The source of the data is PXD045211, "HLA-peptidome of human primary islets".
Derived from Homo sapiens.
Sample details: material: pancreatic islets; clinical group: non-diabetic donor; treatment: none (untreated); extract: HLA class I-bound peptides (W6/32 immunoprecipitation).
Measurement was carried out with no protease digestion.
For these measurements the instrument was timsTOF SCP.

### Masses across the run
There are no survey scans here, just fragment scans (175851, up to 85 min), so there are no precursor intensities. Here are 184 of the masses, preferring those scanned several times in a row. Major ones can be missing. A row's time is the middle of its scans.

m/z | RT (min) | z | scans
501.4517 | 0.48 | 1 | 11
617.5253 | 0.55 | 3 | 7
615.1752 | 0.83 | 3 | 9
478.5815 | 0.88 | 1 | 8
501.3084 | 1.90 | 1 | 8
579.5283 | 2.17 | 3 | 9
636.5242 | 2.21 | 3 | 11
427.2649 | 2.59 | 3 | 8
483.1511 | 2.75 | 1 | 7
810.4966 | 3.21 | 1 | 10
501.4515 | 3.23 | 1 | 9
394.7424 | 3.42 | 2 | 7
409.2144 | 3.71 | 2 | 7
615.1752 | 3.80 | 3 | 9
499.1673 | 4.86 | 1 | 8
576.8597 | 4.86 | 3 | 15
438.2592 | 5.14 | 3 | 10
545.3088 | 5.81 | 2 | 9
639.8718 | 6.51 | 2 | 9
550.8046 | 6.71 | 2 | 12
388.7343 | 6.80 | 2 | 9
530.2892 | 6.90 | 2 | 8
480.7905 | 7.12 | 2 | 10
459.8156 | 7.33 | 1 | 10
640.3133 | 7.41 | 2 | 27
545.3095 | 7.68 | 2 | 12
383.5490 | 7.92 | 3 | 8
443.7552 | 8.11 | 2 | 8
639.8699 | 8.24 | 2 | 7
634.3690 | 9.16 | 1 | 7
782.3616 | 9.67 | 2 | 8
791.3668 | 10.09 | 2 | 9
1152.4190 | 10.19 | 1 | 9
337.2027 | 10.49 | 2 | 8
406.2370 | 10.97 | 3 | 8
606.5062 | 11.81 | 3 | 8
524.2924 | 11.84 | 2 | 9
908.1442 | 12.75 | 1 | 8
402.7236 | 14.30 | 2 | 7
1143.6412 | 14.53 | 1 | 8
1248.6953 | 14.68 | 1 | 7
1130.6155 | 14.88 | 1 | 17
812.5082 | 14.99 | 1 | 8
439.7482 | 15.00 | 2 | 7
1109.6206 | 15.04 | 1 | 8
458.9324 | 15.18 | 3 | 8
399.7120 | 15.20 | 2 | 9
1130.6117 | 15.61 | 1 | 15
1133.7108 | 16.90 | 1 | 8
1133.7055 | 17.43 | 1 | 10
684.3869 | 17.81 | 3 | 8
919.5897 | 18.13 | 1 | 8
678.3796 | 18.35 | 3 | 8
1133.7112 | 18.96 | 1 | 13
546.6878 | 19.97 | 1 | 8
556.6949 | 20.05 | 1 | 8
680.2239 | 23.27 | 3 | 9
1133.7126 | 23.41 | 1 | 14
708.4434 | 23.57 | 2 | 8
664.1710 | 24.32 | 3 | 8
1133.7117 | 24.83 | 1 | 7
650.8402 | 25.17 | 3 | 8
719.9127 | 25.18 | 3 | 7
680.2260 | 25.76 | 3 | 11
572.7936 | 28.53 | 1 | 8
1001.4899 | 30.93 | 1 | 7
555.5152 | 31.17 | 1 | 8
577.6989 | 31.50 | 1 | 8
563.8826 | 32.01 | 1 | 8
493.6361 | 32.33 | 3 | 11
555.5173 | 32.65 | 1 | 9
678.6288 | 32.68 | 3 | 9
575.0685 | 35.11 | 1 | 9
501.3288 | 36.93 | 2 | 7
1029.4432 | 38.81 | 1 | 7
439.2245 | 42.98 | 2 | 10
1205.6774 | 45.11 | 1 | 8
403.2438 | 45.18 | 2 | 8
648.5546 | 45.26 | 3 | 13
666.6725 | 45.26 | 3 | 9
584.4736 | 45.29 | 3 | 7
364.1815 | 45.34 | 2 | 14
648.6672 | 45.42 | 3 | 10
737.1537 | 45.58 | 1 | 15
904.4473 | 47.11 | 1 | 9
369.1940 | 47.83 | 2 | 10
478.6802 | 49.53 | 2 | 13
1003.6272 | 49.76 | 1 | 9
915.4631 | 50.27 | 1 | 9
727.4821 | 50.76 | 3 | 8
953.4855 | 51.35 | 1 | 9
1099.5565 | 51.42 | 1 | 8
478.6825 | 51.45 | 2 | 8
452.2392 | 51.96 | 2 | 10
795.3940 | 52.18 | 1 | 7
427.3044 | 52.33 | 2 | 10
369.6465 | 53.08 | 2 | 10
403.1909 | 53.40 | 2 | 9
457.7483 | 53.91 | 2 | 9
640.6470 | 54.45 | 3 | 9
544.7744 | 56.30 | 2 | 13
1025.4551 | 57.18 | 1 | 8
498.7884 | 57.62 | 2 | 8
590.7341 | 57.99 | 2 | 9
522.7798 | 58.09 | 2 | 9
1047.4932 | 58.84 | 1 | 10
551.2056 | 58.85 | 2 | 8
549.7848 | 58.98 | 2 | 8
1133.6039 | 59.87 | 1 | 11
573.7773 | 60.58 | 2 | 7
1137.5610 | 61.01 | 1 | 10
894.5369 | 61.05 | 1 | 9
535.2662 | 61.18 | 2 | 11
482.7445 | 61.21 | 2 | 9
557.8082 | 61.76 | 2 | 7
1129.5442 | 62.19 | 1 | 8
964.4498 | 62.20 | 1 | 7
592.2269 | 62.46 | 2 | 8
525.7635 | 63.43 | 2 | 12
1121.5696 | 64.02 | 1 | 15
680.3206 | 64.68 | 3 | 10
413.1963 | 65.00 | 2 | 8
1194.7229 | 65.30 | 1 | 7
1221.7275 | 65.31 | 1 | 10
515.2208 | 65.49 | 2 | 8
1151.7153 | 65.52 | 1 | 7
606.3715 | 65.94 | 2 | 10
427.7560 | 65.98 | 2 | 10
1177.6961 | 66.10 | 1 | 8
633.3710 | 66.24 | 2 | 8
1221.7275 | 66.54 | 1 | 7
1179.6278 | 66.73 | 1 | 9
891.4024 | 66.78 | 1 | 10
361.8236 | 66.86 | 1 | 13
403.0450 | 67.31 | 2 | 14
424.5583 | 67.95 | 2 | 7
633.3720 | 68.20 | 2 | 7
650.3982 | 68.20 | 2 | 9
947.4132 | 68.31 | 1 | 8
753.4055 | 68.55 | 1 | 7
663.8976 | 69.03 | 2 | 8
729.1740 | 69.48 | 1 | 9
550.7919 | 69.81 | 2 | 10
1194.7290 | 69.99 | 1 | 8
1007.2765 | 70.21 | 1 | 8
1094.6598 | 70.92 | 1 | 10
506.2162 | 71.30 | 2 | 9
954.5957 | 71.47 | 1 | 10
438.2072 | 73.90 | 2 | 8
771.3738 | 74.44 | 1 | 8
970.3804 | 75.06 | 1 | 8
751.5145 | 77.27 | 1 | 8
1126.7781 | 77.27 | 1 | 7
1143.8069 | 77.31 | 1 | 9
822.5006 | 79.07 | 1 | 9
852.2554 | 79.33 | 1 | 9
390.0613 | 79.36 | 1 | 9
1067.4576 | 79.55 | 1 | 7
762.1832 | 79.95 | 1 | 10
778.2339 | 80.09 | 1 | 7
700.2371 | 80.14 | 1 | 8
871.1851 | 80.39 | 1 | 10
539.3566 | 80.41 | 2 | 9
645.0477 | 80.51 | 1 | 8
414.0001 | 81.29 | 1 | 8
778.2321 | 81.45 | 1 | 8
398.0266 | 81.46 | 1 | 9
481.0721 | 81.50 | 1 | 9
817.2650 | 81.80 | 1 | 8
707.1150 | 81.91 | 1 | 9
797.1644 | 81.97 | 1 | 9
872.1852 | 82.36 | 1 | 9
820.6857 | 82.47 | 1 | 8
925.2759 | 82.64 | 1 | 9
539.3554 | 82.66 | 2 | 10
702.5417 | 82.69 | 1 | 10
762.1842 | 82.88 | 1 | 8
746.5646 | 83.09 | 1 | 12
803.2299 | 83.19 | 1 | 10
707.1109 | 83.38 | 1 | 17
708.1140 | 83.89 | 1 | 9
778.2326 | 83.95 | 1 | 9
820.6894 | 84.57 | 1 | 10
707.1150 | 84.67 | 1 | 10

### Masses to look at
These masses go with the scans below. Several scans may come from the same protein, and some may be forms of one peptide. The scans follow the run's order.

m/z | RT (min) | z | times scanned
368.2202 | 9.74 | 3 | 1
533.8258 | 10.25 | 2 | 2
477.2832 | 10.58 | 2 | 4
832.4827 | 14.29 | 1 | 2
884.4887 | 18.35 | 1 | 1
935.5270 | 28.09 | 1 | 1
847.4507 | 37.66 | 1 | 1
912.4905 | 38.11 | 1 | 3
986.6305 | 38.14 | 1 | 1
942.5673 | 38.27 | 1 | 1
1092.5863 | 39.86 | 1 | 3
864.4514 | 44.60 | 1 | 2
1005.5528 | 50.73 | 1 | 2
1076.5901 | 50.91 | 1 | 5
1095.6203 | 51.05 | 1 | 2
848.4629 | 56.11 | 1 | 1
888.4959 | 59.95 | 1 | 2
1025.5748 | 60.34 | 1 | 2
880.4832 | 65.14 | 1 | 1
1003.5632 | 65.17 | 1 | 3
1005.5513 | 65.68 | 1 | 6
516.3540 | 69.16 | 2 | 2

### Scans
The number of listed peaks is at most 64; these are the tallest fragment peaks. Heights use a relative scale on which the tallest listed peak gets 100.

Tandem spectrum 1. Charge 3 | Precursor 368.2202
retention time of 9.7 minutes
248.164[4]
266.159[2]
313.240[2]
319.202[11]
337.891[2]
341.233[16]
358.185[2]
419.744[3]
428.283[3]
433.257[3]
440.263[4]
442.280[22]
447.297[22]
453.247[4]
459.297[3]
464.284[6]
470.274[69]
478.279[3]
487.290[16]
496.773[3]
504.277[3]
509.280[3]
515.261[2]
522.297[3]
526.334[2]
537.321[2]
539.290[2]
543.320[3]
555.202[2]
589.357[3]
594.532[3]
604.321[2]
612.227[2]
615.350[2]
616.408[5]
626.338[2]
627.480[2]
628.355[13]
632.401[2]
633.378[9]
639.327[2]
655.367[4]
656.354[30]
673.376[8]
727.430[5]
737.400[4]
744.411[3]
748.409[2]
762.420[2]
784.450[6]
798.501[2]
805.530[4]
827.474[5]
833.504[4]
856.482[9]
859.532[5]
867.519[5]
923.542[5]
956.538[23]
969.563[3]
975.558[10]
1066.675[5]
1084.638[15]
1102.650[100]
Candidate peptides:
- RLAEWKATK | 0.99
Source protein: Phosducin-like protein 3 (PDCL3, Q9H2J4)
Peaks accounted for:
ion	m/z
precursor	1102.65
b(4)	470.27
b(5)	656.35
b(8)	956.54
y(4)	447.30
a(4)	442.28
b(3)	341.23
a(5)	628.36
y(3)	319.20
y(5)	633.38
b(6)	784.45
b(4)-NH3	453.25
y(2)	248.16
y(6)-H2O	744.41
b(7)-NH3^2+	419.74
int(AEWK)	515.26
y(6)	762.42
b(5)-NH3	639.33
a(3)	313.24

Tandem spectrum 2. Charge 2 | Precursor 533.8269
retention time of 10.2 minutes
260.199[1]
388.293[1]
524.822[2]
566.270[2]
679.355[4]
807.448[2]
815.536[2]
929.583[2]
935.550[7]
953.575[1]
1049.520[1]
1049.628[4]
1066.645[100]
Candidate peptides:
- HNSNIIKKL | 0.99
Source protein: TATA element modulatory factor (TMF1, P82094)
Peaks accounted for:
ion	m/z
precursor	1066.65
b(8)	935.55
b(6)	679.36
b(7)	807.45
b(5)	566.27
y(7)	815.54
precursor-H2O^2+	524.82
y(8)	929.58
y(3)	388.29
y(2)	260.20

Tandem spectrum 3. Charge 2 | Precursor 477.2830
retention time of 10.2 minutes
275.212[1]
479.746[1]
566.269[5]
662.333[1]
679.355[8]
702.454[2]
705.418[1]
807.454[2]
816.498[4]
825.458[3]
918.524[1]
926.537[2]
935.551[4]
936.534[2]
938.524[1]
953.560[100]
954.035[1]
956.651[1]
Against scan 2, the neutral mass is about 113.09 Da lighter. Recurring here: scan 2's b(5), b(6) and b(7). Shifted by that mass: that scan's y(3) to 275.21 (y(2) here), y(7) to 702.45 (y(6) here), y(8) to 816.50 (y(7) here).
Candidate peptides:
- HNSNIIKK | 0.99
Source protein: TATA element modulatory factor (TMF1, P82094)
Peaks accounted for:
ion	m/z
precursor	953.56
b(6)	679.36
b(5)	566.27
y(7)	816.50
y(6)	702.45
b(7)	807.45
b(6)-NH3	662.33
y(2)	275.21

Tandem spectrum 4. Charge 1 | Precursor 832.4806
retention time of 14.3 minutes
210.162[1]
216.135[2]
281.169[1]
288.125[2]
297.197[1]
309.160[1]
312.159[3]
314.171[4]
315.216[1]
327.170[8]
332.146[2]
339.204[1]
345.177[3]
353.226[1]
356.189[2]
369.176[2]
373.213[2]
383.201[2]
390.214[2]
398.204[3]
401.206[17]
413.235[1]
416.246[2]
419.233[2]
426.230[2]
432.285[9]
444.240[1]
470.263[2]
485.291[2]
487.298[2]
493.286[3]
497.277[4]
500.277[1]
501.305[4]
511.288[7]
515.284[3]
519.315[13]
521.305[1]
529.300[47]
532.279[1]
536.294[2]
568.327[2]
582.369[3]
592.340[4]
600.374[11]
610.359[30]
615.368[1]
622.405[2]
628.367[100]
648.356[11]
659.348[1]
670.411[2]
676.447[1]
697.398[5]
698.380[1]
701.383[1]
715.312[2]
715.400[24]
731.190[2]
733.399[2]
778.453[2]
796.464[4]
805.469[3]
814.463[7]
Candidate peptides:
- LAESKVSV | 0.90
- DVVSKVSV | 0.10
More than one peptide fits the precursor and some of the fragments.
Source protein: Protein SCAF11 (SCAF11, Q99590)
Fragments explained for the leading candidate:
ion	m/z
b(6)	628.37
b(5)	529.30
b(6)-H2O	610.36
b(7)	715.40
b(4)	401.21
y(5)	519.32
y(6)	648.36
a(6)	600.37
y(4)	432.29
int(ESK-H2O)	327.17
precursor-H2O	814.46
b(5)-H2O	511.29
b(7)-H2O	697.40
b(3)	314.17
y(5)-H2O	501.31
int(ESK)	345.18
int(SK)	216.14
int(AES)	288.13
a(4)	373.21
b(7)-NH3	698.38
y(7)-H2O	701.38
int(ESKV)	444.24

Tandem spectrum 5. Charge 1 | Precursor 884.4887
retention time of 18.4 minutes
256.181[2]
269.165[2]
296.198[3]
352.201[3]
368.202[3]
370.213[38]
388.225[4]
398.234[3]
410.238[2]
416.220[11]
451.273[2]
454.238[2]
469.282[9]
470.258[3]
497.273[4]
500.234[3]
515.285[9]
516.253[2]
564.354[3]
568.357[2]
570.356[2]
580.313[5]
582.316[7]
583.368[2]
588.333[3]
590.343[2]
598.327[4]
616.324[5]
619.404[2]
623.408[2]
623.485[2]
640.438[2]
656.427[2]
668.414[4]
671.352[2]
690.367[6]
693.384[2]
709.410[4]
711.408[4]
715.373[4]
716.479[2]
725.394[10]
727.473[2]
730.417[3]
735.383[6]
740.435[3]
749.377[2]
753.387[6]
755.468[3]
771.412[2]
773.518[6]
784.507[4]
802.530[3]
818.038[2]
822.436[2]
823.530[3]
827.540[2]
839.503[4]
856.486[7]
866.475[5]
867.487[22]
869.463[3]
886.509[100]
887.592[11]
Candidate peptides:
- SSQLVTHL | 0.95
Source protein: Class E basic helix-loop-helix protein 40 (BHLHE40, O14503)
Peaks accounted for:
ion	m/z
y(3)	370.21
precursor-NH3	867.49
b(4)	416.22
a(7)	725.39
b(5)	515.29
y(4)	469.28
b(7)	753.39
b(7)-H2O	735.38
precursor-H2O	866.48
b(6)	616.32
b(5)-H2O	497.27
b(6)-H2O	598.33
a(4)	388.23
y(5)-H2O	564.35
y(3)-H2O	352.20
a(6)	588.33
y(2)	269.17
y(6)-NH3	693.38
y(4)-H2O	451.27

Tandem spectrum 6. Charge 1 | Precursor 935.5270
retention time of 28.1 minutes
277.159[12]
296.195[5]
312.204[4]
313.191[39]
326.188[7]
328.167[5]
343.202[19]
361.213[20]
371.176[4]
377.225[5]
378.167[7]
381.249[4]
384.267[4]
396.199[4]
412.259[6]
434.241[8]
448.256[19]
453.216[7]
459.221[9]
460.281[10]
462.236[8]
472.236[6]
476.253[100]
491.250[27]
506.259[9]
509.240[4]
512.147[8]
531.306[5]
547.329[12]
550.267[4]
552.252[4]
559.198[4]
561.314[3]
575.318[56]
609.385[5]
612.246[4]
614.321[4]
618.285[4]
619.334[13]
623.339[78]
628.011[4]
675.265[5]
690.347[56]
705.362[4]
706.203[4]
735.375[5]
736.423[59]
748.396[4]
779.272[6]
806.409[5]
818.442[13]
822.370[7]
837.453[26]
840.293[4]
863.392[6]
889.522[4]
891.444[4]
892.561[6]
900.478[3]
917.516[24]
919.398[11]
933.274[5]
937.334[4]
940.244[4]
Candidate peptides:
- AQIYVDKV | 0.99
Source protein: Interferon-induced protein with tetratricopeptide repeats 3 (IFIT3, O14879)
Peaks accounted for:
ion	m/z
b(4)	476.25
y(5)	623.34
y(6)	736.42
b(6)	690.35
b(5)	575.32
b(3)	313.19
int(IYVD)	491.25
precursor-H2O	917.52
y(3)	361.21
a(4)	448.26
y(3)-H2O	343.20
b(7)	818.44
a(5)	547.33
int(IY)	277.16
y(4)	460.28
b(4)-NH3	459.22
int(YVDK)	506.26
int(YVD)	378.17

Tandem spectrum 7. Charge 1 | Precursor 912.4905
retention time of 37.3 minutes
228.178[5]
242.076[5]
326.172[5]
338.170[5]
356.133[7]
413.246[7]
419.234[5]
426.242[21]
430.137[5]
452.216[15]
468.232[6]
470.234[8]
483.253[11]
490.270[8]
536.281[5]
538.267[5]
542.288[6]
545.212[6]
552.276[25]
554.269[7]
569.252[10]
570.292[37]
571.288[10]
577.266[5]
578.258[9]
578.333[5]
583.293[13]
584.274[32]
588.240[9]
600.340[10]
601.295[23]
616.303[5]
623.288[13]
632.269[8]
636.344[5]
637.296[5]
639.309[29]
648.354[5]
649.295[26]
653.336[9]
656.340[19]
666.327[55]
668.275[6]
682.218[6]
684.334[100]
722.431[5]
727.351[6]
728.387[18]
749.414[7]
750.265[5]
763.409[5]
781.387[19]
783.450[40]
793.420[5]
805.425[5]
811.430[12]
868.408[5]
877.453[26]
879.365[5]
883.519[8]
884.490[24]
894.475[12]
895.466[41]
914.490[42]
Candidate peptides:
- TPLNGSNPL | 0.95
Source protein: Proline and serine-rich protein 1 (PROSER1, Q86XN7)
Peaks accounted for:
ion	m/z
b(7)	684.33
b(7)-H2O	666.33
precursor-NH3	895.47
b(6)	570.29
y(6)-NH3	584.27
b(6)-H2O	552.28
y(6)	601.30
b(4)	426.24
a(7)	656.34
b(8)	781.39
y(6)-H2O	583.29
y(8)	811.43
precursor-H2O	894.48
b(5)	483.25
b(6) iso1	571.29
y(5)-NH3	470.23
a(6)	542.29
y(8)-H2O	793.42

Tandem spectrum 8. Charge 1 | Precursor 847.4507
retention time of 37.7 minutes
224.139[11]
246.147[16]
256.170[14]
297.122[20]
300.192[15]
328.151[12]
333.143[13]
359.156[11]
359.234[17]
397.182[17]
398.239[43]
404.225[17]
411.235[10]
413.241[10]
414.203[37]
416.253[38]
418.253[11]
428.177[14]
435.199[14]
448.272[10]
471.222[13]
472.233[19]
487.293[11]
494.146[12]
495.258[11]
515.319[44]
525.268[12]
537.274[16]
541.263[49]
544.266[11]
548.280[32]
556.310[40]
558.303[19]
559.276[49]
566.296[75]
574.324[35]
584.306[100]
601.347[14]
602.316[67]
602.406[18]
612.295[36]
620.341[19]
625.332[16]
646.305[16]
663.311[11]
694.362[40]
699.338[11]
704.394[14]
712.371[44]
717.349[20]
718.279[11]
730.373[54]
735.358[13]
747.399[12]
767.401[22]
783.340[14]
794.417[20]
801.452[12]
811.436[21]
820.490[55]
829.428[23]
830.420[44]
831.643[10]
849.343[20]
Candidate peptides:
- GSTSVGLQV | 0.95
Source protein: Extracellular matrix organizing protein FRAS1 (FRAS1, Q86XX4)
Peaks accounted for:
ion	m/z
b(7)-H2O	584.31
b(7)	602.32
b(8)	730.37
b(8)-H2O	712.37
precursor-NH3	830.42
y(5)	515.32
y(4)-H2O	398.24
y(4)	416.25
b(5)-H2O	414.20
a(7)	574.32
precursor-H2O	829.43
y(3)	359.23
y(2)	246.15
b(6)-H2O	471.22
b(4)	333.14

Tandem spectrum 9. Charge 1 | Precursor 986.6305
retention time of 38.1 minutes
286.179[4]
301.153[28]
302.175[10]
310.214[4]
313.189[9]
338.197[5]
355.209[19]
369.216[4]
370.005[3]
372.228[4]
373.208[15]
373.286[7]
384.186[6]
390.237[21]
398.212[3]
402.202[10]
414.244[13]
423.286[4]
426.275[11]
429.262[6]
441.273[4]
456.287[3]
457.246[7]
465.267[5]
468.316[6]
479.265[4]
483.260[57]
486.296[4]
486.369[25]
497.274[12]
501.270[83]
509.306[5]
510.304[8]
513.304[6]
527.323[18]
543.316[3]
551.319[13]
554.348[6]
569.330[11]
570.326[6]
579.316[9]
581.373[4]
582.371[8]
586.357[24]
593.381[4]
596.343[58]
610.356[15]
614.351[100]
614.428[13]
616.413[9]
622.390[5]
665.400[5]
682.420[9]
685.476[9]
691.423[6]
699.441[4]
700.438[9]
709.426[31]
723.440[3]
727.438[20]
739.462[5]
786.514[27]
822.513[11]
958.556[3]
Candidate peptides:
- TVTAQILLK | 0.99
Source protein: Eukaryotic translation initiation factor 3 subunit K (EIF3K, Q9UBQ5)
Peaks accounted for:
ion	m/z
b(6)	614.35
b(5)	501.27
b(6)-H2O	596.34
b(5)-H2O	483.26
b(7)-H2O	709.43
int(TAQ)	301.15
y(7)	786.51
y(4)	486.37
a(6)	586.36
b(7)	727.44
b(4)-H2O	355.21
b(4)	373.21
int(TAQI)	414.24
y(5)	614.43
b(8)-H2O	822.51
int(AQIL)	426.28
b(3)	302.18
y(6)	685.48
int(AQI)	313.19
y(3)	373.29
int(QILL)	468.32
a(7)	699.44

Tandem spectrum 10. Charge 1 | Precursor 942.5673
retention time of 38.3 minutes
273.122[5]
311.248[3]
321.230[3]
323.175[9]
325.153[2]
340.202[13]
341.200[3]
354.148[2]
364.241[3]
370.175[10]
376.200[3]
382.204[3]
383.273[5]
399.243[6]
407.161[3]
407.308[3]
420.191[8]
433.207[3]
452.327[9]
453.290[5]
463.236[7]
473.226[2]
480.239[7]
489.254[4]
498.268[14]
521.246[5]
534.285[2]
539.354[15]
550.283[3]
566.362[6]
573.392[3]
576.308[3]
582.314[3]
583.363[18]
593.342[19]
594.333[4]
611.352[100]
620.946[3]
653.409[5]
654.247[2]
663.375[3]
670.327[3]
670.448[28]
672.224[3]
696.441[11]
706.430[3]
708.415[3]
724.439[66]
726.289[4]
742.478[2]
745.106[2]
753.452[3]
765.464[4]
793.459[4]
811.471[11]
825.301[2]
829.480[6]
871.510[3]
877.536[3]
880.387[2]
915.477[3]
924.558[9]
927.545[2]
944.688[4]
Candidate peptides:
- ASNPKILSL | 0.99
Source protein: Pyridoxal phosphate homeostasis protein (PLPBP, O94903)
Peaks accounted for:
ion	m/z
b(6)	611.35
b(7)	724.44
y(6)	670.45
b(6)-H2O	593.34
a(6)	583.36
int(PKILS)	539.35
b(5)	498.27
int(NPK)	340.20
b(8)	811.47
a(7)	696.44
b(4)	370.18
int(PKIL)	452.33
precursor-H2O	924.56
int(NPKI)	453.29
y(6)-NH3	653.41
b(3)	273.12
b(8)-H2O	793.46
b(6)-NH3	594.33
b(7)-H2O	706.43
y(5)	573.39
int(NPK) iso1	341.20
y(8)	871.51

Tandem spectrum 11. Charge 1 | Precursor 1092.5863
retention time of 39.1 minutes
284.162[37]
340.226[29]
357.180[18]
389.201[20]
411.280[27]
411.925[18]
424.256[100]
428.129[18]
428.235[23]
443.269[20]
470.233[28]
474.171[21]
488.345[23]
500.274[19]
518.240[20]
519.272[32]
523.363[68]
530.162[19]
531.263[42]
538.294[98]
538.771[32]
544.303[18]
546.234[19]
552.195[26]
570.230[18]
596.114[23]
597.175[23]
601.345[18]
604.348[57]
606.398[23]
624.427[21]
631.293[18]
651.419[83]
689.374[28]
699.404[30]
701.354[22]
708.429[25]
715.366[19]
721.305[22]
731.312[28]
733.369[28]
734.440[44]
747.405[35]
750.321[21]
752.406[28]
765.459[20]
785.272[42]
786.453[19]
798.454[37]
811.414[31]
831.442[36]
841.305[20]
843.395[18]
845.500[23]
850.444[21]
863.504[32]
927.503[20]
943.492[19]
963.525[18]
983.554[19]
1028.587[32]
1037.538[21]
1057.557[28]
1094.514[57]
Candidate peptides:
- APLKLQM[Oxidation]EF | 0.90
Source protein: Proteasome maturation protein (POMP, Q9Y244)
Peaks accounted for:
ion	m/z
b(6)	651.42
b(5)	523.36
b(7)	798.45
y(6)-CH4SO	747.41
precursor-CH4SO	1028.59
b(8)-CH4SO	863.50
y(6)	811.41
y(4)-H2O	552.20
b(8)	927.50
y(4)	570.23

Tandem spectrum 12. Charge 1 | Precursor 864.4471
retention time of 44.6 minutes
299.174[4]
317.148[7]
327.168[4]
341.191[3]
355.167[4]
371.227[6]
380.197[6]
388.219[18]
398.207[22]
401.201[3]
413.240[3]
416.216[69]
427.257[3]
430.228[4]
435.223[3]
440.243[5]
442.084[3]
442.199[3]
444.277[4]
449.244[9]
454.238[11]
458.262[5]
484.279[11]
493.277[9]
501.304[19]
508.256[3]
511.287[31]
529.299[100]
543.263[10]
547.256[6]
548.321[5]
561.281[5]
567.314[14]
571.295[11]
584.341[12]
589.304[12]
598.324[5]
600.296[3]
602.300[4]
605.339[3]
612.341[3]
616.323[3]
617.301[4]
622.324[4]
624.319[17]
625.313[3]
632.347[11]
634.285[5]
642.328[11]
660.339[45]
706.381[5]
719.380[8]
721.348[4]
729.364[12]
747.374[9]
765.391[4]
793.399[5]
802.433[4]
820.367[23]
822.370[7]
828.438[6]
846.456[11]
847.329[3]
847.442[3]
Candidate peptides:
- ASTGVIMSV | 0.99
Source protein: Short-chain specific acyl-CoA dehydrogenase, mitochondrial (ACADS, P16219)
Peaks accounted for:
ion	m/z
b(6)	529.30
b(5)	416.22
b(7)	660.34
b(6)-H2O	511.29
b(5)-H2O	398.21
a(6)	501.30
a(5)	388.22
b(8)-H2O	729.36
b(7)-H2O	642.33
a(7)	632.35
precursor-H2O	846.46
y(4)	449.24
b(8)	747.37
a(8)	719.38
b(4)	317.15
int(TGVI)	371.23
y(5)	548.32
y(7)	706.38
y(6)	605.34

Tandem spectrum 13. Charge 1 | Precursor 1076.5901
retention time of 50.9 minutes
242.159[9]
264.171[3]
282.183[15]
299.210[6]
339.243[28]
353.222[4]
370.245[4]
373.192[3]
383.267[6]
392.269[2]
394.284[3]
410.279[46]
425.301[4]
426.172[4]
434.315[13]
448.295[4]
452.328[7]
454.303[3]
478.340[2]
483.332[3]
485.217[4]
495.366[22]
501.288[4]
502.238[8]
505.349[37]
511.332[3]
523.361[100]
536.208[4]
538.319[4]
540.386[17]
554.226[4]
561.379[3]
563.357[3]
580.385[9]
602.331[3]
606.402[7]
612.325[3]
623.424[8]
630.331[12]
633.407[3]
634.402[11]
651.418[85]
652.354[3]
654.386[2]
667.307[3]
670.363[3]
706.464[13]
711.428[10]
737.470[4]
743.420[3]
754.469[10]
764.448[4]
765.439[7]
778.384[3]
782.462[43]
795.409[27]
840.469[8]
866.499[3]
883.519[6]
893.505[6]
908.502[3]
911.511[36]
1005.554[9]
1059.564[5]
Relative to scan 11, this peptide measures about 16.00 Da lighter. Recurring here: that scan's b(5) and b(6). Moved by the same mass: scan 11's b(7) to 782.46, b(8) to 911.51, y(4) to 554.23, y(6) to 795.41.
Candidate peptides:
- APLKLQMEF | 0.99
Source protein: Proteasome maturation protein (POMP, Q9Y244)
Peaks accounted for:
ion	m/z
b(5)	523.36
b(6)	651.42
b(4)	410.28
b(7)	782.46
b(5)-H2O	505.35
b(8)	911.51
int(PLK)	339.24
y(6)	795.41
a(5)	495.37
b(3)	282.18
b(6)-NH3	634.40
a(7)	754.47
int(PLKLQM)	711.43
int(PLKLQ)	580.39
y(8)	1005.55
a(6)	623.42
int(LQME)	502.24
int(PLKL)	452.33
b(7)-NH3	765.44
a(8)	883.52
b(8)-H2O	893.51
precursor-NH3	1059.56
int(KLQM)	501.29
int(KLQ)	370.25
y(4)	554.23
y(3)	426.17
b(7)-H2O	764.45
y(4)-H2O	536.21
y(7)	908.50
int(LQM)	373.19
y(5)	667.31
y(6)-NH3	778.38
b(6)-H2O	633.41
int(LKLQ)	483.33
b(4)-H2O	392.27

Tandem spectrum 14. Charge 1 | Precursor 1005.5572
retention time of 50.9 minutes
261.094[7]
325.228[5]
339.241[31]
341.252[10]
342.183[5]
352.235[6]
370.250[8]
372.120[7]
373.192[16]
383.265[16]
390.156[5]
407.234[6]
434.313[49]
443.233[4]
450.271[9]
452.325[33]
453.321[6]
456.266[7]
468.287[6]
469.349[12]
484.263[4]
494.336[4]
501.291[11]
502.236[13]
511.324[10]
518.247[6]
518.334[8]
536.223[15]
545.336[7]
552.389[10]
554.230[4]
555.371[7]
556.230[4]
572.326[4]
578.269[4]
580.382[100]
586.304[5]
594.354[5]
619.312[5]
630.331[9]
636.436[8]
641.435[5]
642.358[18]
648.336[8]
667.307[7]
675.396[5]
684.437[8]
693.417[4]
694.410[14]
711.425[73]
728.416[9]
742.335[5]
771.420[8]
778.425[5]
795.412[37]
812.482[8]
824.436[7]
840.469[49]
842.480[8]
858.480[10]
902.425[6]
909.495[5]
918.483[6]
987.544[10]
Relative to scan 13, this peptide measures about 71.03 Da lighter. The peaks in common include that scan's y(4) and y(6). Moved by the same mass: that scan's b(4) to 339.24 (b(3) here), b(5) to 452.33 (b(4) here), b(6) to 580.38 (b(5) here), b(7) to 711.43 (b(6) here), b(8) to 840.47 (b(7) here).
Candidate peptides:
- PLKLQMEF | 0.99
Source protein: Proteasome maturation protein (POMP, Q9Y244)
Peaks accounted for:
ion	m/z
b(5)	580.38
b(6)	711.43
b(7)	840.47
b(4)-H2O	434.31
y(6)	795.41
b(4)	452.33
b(3)	339.24
int(LQM)	373.19
y(4)-H2O	536.22
int(LQME)	502.24
int(KLQM)	501.29
a(5)	552.39
precursor-H2O	987.54
a(7)	812.48
int(KLQ)	370.25
int(ME)	261.09
b(4) iso1	453.32
y(4)	554.23
b(6)-H2O	693.42

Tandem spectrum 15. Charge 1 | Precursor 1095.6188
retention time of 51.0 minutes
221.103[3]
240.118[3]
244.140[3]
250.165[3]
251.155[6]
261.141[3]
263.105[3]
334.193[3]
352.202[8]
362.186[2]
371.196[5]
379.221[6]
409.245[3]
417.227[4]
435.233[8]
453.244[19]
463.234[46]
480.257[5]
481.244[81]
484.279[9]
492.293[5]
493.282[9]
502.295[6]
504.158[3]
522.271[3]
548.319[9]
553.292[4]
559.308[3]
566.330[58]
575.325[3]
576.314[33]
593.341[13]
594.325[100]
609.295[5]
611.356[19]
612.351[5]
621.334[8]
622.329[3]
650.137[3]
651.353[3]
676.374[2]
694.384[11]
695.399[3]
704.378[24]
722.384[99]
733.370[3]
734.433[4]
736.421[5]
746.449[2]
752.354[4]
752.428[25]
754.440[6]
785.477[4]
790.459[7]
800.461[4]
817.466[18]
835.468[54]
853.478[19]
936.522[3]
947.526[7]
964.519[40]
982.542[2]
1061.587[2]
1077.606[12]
Candidate peptides:
- EITHLQLEI | 0.99
Source protein: TATA element modulatory factor (TMF1, P82094)
Peaks accounted for:
ion	m/z
b(5)	594.33
b(6)	722.38
b(4)	481.24
a(5)	566.33
b(7)	835.47
b(4)-H2O	463.23
b(8)	964.52
b(5)-H2O	576.31
y(6)	752.43
b(6)-H2O	704.38
a(4)	453.24
y(7)	853.48
b(7)-H2O	817.47
precursor-H2O	1077.61
a(6)	694.38
y(4)-H2O	484.28
int(ITH)	352.20
int(HL)	251.16
y(4)	502.30
int(QLE)	371.20
int(HLQL)	492.29
int(THLQ)	480.26
y(6)-H2O	734.43
a(8)	936.52
a(6) iso1	695.40
int(ITH-H2O)	334.19
y(2)	261.14

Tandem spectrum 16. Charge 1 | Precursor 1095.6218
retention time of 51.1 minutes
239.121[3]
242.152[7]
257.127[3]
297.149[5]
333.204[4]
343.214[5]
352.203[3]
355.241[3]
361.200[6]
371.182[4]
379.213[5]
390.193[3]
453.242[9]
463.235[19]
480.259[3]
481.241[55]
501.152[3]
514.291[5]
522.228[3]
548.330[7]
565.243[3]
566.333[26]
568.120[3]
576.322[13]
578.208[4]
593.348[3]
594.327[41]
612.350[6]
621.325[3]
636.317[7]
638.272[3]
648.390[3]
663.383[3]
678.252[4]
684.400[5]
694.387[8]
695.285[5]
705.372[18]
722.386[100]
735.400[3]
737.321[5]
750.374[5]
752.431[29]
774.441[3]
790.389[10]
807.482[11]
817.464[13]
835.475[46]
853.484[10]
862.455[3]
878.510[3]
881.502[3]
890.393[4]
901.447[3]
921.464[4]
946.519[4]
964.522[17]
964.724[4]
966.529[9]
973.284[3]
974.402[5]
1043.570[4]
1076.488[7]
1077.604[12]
The same precursor as scan 15 and at about the same time. The peaks in common include that scan's b(4), b(5), b(6), b(7), b(8), y(6) and y(7).
Candidate peptides:
- EITHLQLEI | 0.99
Source protein: TATA element modulatory factor (TMF1, P82094)
Peaks accounted for:
ion	m/z
b(6)	722.39
b(4)	481.24
b(7)	835.48
b(5)	594.33
y(6)	752.43
a(5)	566.33
b(4)-H2O	463.24
b(6)-NH3	705.37
b(8)	964.52
b(7)-H2O	817.46
b(5)-H2O	576.32
precursor-H2O	1077.60
a(7)	807.48
y(7)	853.48
a(4)	453.24
a(6)	694.39
int(LQ)	242.15
int(HLQ)	379.21
b(8)-H2O	946.52
int(ITH)	352.20
int(LQL)	355.24
int(THLQ)	480.26
y(6)-NH3	735.40

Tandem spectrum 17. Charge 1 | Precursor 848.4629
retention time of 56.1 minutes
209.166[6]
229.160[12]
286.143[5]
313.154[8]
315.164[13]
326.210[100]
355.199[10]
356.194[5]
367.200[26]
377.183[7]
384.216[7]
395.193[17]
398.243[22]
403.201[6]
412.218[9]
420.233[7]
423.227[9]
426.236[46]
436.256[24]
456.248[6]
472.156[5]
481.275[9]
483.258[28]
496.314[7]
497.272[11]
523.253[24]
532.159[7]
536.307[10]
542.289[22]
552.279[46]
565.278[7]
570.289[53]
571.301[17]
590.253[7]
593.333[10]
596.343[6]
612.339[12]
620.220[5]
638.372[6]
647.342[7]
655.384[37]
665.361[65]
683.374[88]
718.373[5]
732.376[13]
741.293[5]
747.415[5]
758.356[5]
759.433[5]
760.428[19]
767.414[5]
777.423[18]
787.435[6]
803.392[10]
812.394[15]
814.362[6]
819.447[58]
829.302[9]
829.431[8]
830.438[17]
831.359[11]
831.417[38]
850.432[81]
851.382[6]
Candidate peptides:
- APSGIGSIF | 0.99
Source protein: Interferon-induced protein with tetratricopeptide repeats 3 (IFIT3, O14879)
Peaks accounted for:
ion	m/z
b(8)	683.37
b(8)-H2O	665.36
b(7)	570.29
b(7)-H2O	552.28
b(5)	426.24
precursor-NH3	831.42
a(8)	655.38
b(6)	483.26
a(7)	542.29
a(5)	398.24
y(8)	777.42
precursor-H2O	830.44
b(7) iso1	571.30
int(SGIG)	315.16
y(6)	593.33
int(PSGI)	355.20
y(5)	536.31
int(PSGIG)	412.22
y(4)	423.23
b(4)	313.15

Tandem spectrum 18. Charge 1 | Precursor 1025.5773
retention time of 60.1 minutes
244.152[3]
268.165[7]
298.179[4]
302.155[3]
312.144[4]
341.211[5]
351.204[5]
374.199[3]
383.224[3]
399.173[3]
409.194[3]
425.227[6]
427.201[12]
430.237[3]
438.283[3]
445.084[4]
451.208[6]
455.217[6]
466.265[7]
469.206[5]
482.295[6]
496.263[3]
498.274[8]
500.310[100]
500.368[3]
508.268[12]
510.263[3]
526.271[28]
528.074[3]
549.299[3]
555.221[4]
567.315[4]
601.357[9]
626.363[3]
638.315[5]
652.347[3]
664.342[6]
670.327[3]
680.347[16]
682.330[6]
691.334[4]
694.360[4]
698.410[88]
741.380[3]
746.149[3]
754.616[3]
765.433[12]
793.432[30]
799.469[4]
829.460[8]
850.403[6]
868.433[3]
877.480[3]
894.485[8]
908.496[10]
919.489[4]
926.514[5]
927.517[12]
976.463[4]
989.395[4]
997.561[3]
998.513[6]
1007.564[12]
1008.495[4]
Candidate peptides:
- VPMPTPGLTL | 0.99
Source protein: Short-chain specific acyl-CoA dehydrogenase, mitochondrial (ACADS, P16219)
Peaks accounted for:
ion	m/z
y(5)	500.31
y(7)	698.41
b(8)	793.43
b(5)	526.27
b(7)	680.35
int(PMPT)	427.20
b(5)-H2O	508.27
precursor-H2O	1007.56
a(8)	765.43
y(9)-H2O	908.50
y(6)	601.36
y(8)	829.46
b(9)	894.49
a(5)	498.27
int(PTPGL)	466.27
int(PGL)	268.17
y(5)-H2O	482.30
b(4)	425.23
y(9)	926.51
int(PTPGLT)	567.32
a(7)	652.35

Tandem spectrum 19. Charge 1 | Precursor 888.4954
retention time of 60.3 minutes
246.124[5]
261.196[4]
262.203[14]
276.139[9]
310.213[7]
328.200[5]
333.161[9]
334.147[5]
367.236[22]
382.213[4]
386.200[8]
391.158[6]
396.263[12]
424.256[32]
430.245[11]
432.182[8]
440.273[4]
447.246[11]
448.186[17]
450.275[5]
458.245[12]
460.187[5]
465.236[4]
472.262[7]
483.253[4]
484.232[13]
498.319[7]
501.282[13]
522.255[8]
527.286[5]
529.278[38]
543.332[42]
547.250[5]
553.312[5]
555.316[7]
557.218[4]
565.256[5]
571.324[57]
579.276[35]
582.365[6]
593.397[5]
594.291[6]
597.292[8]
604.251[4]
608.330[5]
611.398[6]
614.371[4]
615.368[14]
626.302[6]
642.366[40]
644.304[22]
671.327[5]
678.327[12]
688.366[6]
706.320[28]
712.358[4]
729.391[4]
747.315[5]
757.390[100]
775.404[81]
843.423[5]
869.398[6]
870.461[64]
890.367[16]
Candidate peptides:
- LPVGGFADL | 0.99
Source protein: E3 ubiquitin-protein ligase Itchy homolog (ITCH, Q96J02)
Peaks accounted for:
ion	m/z
b(8)	757.39
y(8)	775.40
precursor-H2O	870.46
b(6)	571.32
a(6)	543.33
b(7)	642.37
int(PVGGFA)	529.28
y(6)	579.28
b(5)	424.26
b(4)	367.24
a(5)	396.26
int(PVGGF)	458.25
int(GFA)	276.14
int(GGFA)	333.16
y(5)	522.26
b(3)	310.21
int(GFAD)	391.16
b(6)-H2O	553.31
y(4)	465.24
a(8)	729.39
a(7)	614.37

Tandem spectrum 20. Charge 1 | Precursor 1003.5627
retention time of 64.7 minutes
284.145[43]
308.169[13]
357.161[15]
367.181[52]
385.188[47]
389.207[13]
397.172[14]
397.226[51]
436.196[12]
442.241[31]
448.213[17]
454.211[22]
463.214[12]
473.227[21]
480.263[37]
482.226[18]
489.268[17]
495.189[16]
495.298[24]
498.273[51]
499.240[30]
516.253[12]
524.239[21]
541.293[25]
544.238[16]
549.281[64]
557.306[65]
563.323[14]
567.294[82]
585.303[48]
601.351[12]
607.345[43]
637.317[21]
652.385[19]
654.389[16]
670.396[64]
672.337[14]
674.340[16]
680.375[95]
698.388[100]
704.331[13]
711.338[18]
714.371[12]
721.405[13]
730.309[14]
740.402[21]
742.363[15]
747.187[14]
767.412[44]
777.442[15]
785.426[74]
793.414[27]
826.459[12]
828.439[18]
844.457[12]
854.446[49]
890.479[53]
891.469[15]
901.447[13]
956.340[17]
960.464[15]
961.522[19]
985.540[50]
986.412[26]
Candidate peptides:
- LPWTSISSL | 0.99
Source protein: Aprataxin (APTX, Q7Z2E3)
Peaks accounted for:
ion	m/z
b(6)	698.39
b(6)-H2O	680.38
b(5)-H2O	567.29
b(7)	785.43
a(5)	557.31
a(6)	670.40
y(8)	890.48
int(PWT-H2O)	367.18
b(4)	498.27
b(3)	397.23
precursor-H2O	985.54
b(8)-H2O	854.45
b(5)	585.30
int(PWT)	385.19
b(7)-H2O	767.41
y(6)	607.35
int(PW)	284.15
b(4)-H2O	480.26
y(7)	793.41
y(8) iso1	891.47
int(PWTSIS)	672.34
int(TSIS)	389.21

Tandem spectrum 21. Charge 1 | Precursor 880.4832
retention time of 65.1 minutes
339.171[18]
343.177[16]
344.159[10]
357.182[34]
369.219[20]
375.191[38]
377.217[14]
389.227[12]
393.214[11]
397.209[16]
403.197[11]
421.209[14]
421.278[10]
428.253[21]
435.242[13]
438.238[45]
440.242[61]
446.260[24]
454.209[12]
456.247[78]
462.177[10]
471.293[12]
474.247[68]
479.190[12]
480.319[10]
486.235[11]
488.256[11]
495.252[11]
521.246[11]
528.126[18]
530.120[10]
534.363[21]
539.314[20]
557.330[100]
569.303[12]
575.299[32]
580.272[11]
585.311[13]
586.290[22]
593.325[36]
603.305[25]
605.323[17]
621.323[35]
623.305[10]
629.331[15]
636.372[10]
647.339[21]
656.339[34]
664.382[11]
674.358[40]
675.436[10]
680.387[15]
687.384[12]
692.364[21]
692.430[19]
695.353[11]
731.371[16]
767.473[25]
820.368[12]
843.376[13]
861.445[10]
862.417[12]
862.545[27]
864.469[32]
Candidate peptides:
- SLSSVFAGL | 0.99
Source protein: Proline and serine-rich protein 1 (PROSER1, Q86XN7)
Peaks accounted for:
ion	m/z
b(5)-H2O	456.25
b(5)	474.25
b(7)-H2O	674.36
b(4)	375.19
y(6)	593.33
b(6)	621.32
b(4)-H2O	357.18
y(6)-H2O	575.30
b(6)-H2O	603.31
a(5)	446.26
b(7)	692.36
b(8)-H2O	731.37
y(7)	680.39
int(SSVF)	421.21

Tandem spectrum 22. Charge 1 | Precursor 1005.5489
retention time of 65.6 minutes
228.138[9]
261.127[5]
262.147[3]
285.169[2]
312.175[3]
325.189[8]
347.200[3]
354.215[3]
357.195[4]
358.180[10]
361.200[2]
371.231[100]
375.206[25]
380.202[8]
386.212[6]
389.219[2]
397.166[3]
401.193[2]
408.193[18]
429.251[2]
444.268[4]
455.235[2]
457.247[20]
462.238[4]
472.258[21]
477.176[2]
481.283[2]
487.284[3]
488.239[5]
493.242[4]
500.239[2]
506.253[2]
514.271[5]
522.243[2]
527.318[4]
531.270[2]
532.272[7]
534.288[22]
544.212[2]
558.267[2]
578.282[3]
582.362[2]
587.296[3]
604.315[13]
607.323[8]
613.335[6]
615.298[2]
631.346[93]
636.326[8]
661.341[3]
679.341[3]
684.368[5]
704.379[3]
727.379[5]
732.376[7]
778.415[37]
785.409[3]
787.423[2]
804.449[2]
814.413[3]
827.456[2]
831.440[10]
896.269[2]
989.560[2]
Candidate peptides:
- NIFPYPVGV | 0.99
Source protein: Protein SCAF11 (SCAF11, Q99590)
Peaks accounted for:
ion	m/z
y(4)	371.23
y(6)	631.35
y(7)	778.42
b(3)	375.21
y(5)	534.29
b(4)	472.26
int(PYPV)	457.25
int(FPY)	408.19
int(PYP)	358.18
b(7)	831.44
b(2)	228.14
b(6)	732.38
int(PY)	261.13
int(PYPVG)	514.27
a(4)	444.27
a(6)	704.38
b(7)-NH3	814.41
b(4)-NH3	455.24

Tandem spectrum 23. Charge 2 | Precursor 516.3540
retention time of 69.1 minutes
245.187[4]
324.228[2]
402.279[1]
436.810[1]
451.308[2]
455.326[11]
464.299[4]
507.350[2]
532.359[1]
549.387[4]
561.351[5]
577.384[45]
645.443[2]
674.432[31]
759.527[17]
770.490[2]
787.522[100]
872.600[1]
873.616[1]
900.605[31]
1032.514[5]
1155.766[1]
Candidate peptides:
- RPPLLPLLL | 0.90
Source protein: Integrin alpha-5 (ITGA5, P08648)
Peaks accounted for:
ion	m/z
b(7)	787.52
b(5)	577.38
b(6)	674.43
b(8)	900.61
a(7)	759.53
y(4)	455.33
a(5)	549.39
y(2)	245.19
b(4)	464.30
int(PLL)	324.23
b(7)-NH3	770.49
precursor-H2O^2+	507.35
a(8)	872.60
a(8) iso1	873.62

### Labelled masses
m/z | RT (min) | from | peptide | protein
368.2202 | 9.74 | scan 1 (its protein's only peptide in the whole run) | RLAEWKATK | PDCL3 (rests on one peptide)
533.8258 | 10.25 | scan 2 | HNSNIIKKL | TMF1
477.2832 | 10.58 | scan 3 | HNSNIIKK | TMF1
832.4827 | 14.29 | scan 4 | LAESKVSV | SCAF11
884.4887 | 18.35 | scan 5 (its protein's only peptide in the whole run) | SSQLVTHL | BHLHE40 (rests on one peptide)
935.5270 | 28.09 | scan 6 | AQIYVDKV | IFIT3
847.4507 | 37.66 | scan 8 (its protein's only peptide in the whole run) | GSTSVGLQV | FRAS1 (rests on one peptide)
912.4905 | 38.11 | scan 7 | TPLNGSNPL | PROSER1
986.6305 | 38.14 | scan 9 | TVTAQILLK | EIF3K
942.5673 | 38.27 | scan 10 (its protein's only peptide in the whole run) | ASNPKILSL | PLPBP (rests on one peptide)
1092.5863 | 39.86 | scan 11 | APLKLQM[Oxidation]EF | POMP
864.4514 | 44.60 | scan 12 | ASTGVIMSV | ACADS
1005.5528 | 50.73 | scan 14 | PLKLQMEF | POMP
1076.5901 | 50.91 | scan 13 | APLKLQMEF | POMP
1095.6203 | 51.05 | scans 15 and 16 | EITHLQLEI | TMF1
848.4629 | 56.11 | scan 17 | APSGIGSIF | IFIT3
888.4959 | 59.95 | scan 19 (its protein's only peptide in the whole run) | LPVGGFADL | ITCH (rests on one peptide)
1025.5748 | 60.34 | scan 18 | VPMPTPGLTL | ACADS
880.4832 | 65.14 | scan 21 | SLSSVFAGL | PROSER1
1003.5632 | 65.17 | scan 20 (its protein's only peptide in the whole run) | LPWTSISSL | APTX (rests on one peptide)
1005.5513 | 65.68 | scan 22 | NIFPYPVGV | SCAF11
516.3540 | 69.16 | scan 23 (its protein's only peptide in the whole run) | RPPLLPLLL | ITGA5 (rests on one peptide)

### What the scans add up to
- Scans 2, 3, 15 and 16: 3 peptides of TATA element modulatory factor (TMF1, P82094). These scans cover residues 571-579 and 999-1007 of its 1093 residues.
- Scans 4 and 22: 2 peptides of Protein SCAF11 (SCAF11, Q99590). These scans cover residues 1227-1235 and 1355-1362 of its 1463 residues.
- Scans 6 and 17: 2 peptides of Interferon-induced protein with tetratricopeptide repeats 3 (IFIT3, O14879). These scans cover residues 113-120 and 449-457 of its 490 residues.
- Scans 7 and 21: 2 peptides of Proline and serine-rich protein 1 (PROSER1, Q86XN7). These scans cover residues 424-432 and 668-676 of its 944 residues.
- Scans 11, 13 and 14: 2 peptides of Proteasome maturation protein (POMP, Q9Y244). These scans cover residues 75-83 of its 141 residues.
- Scans 12 and 18: 2 peptides of Short-chain specific acyl-CoA dehydrogenase, mitochondrial (ACADS, P16219). These scans cover residues 110-118 and 215-224 of its 412 residues.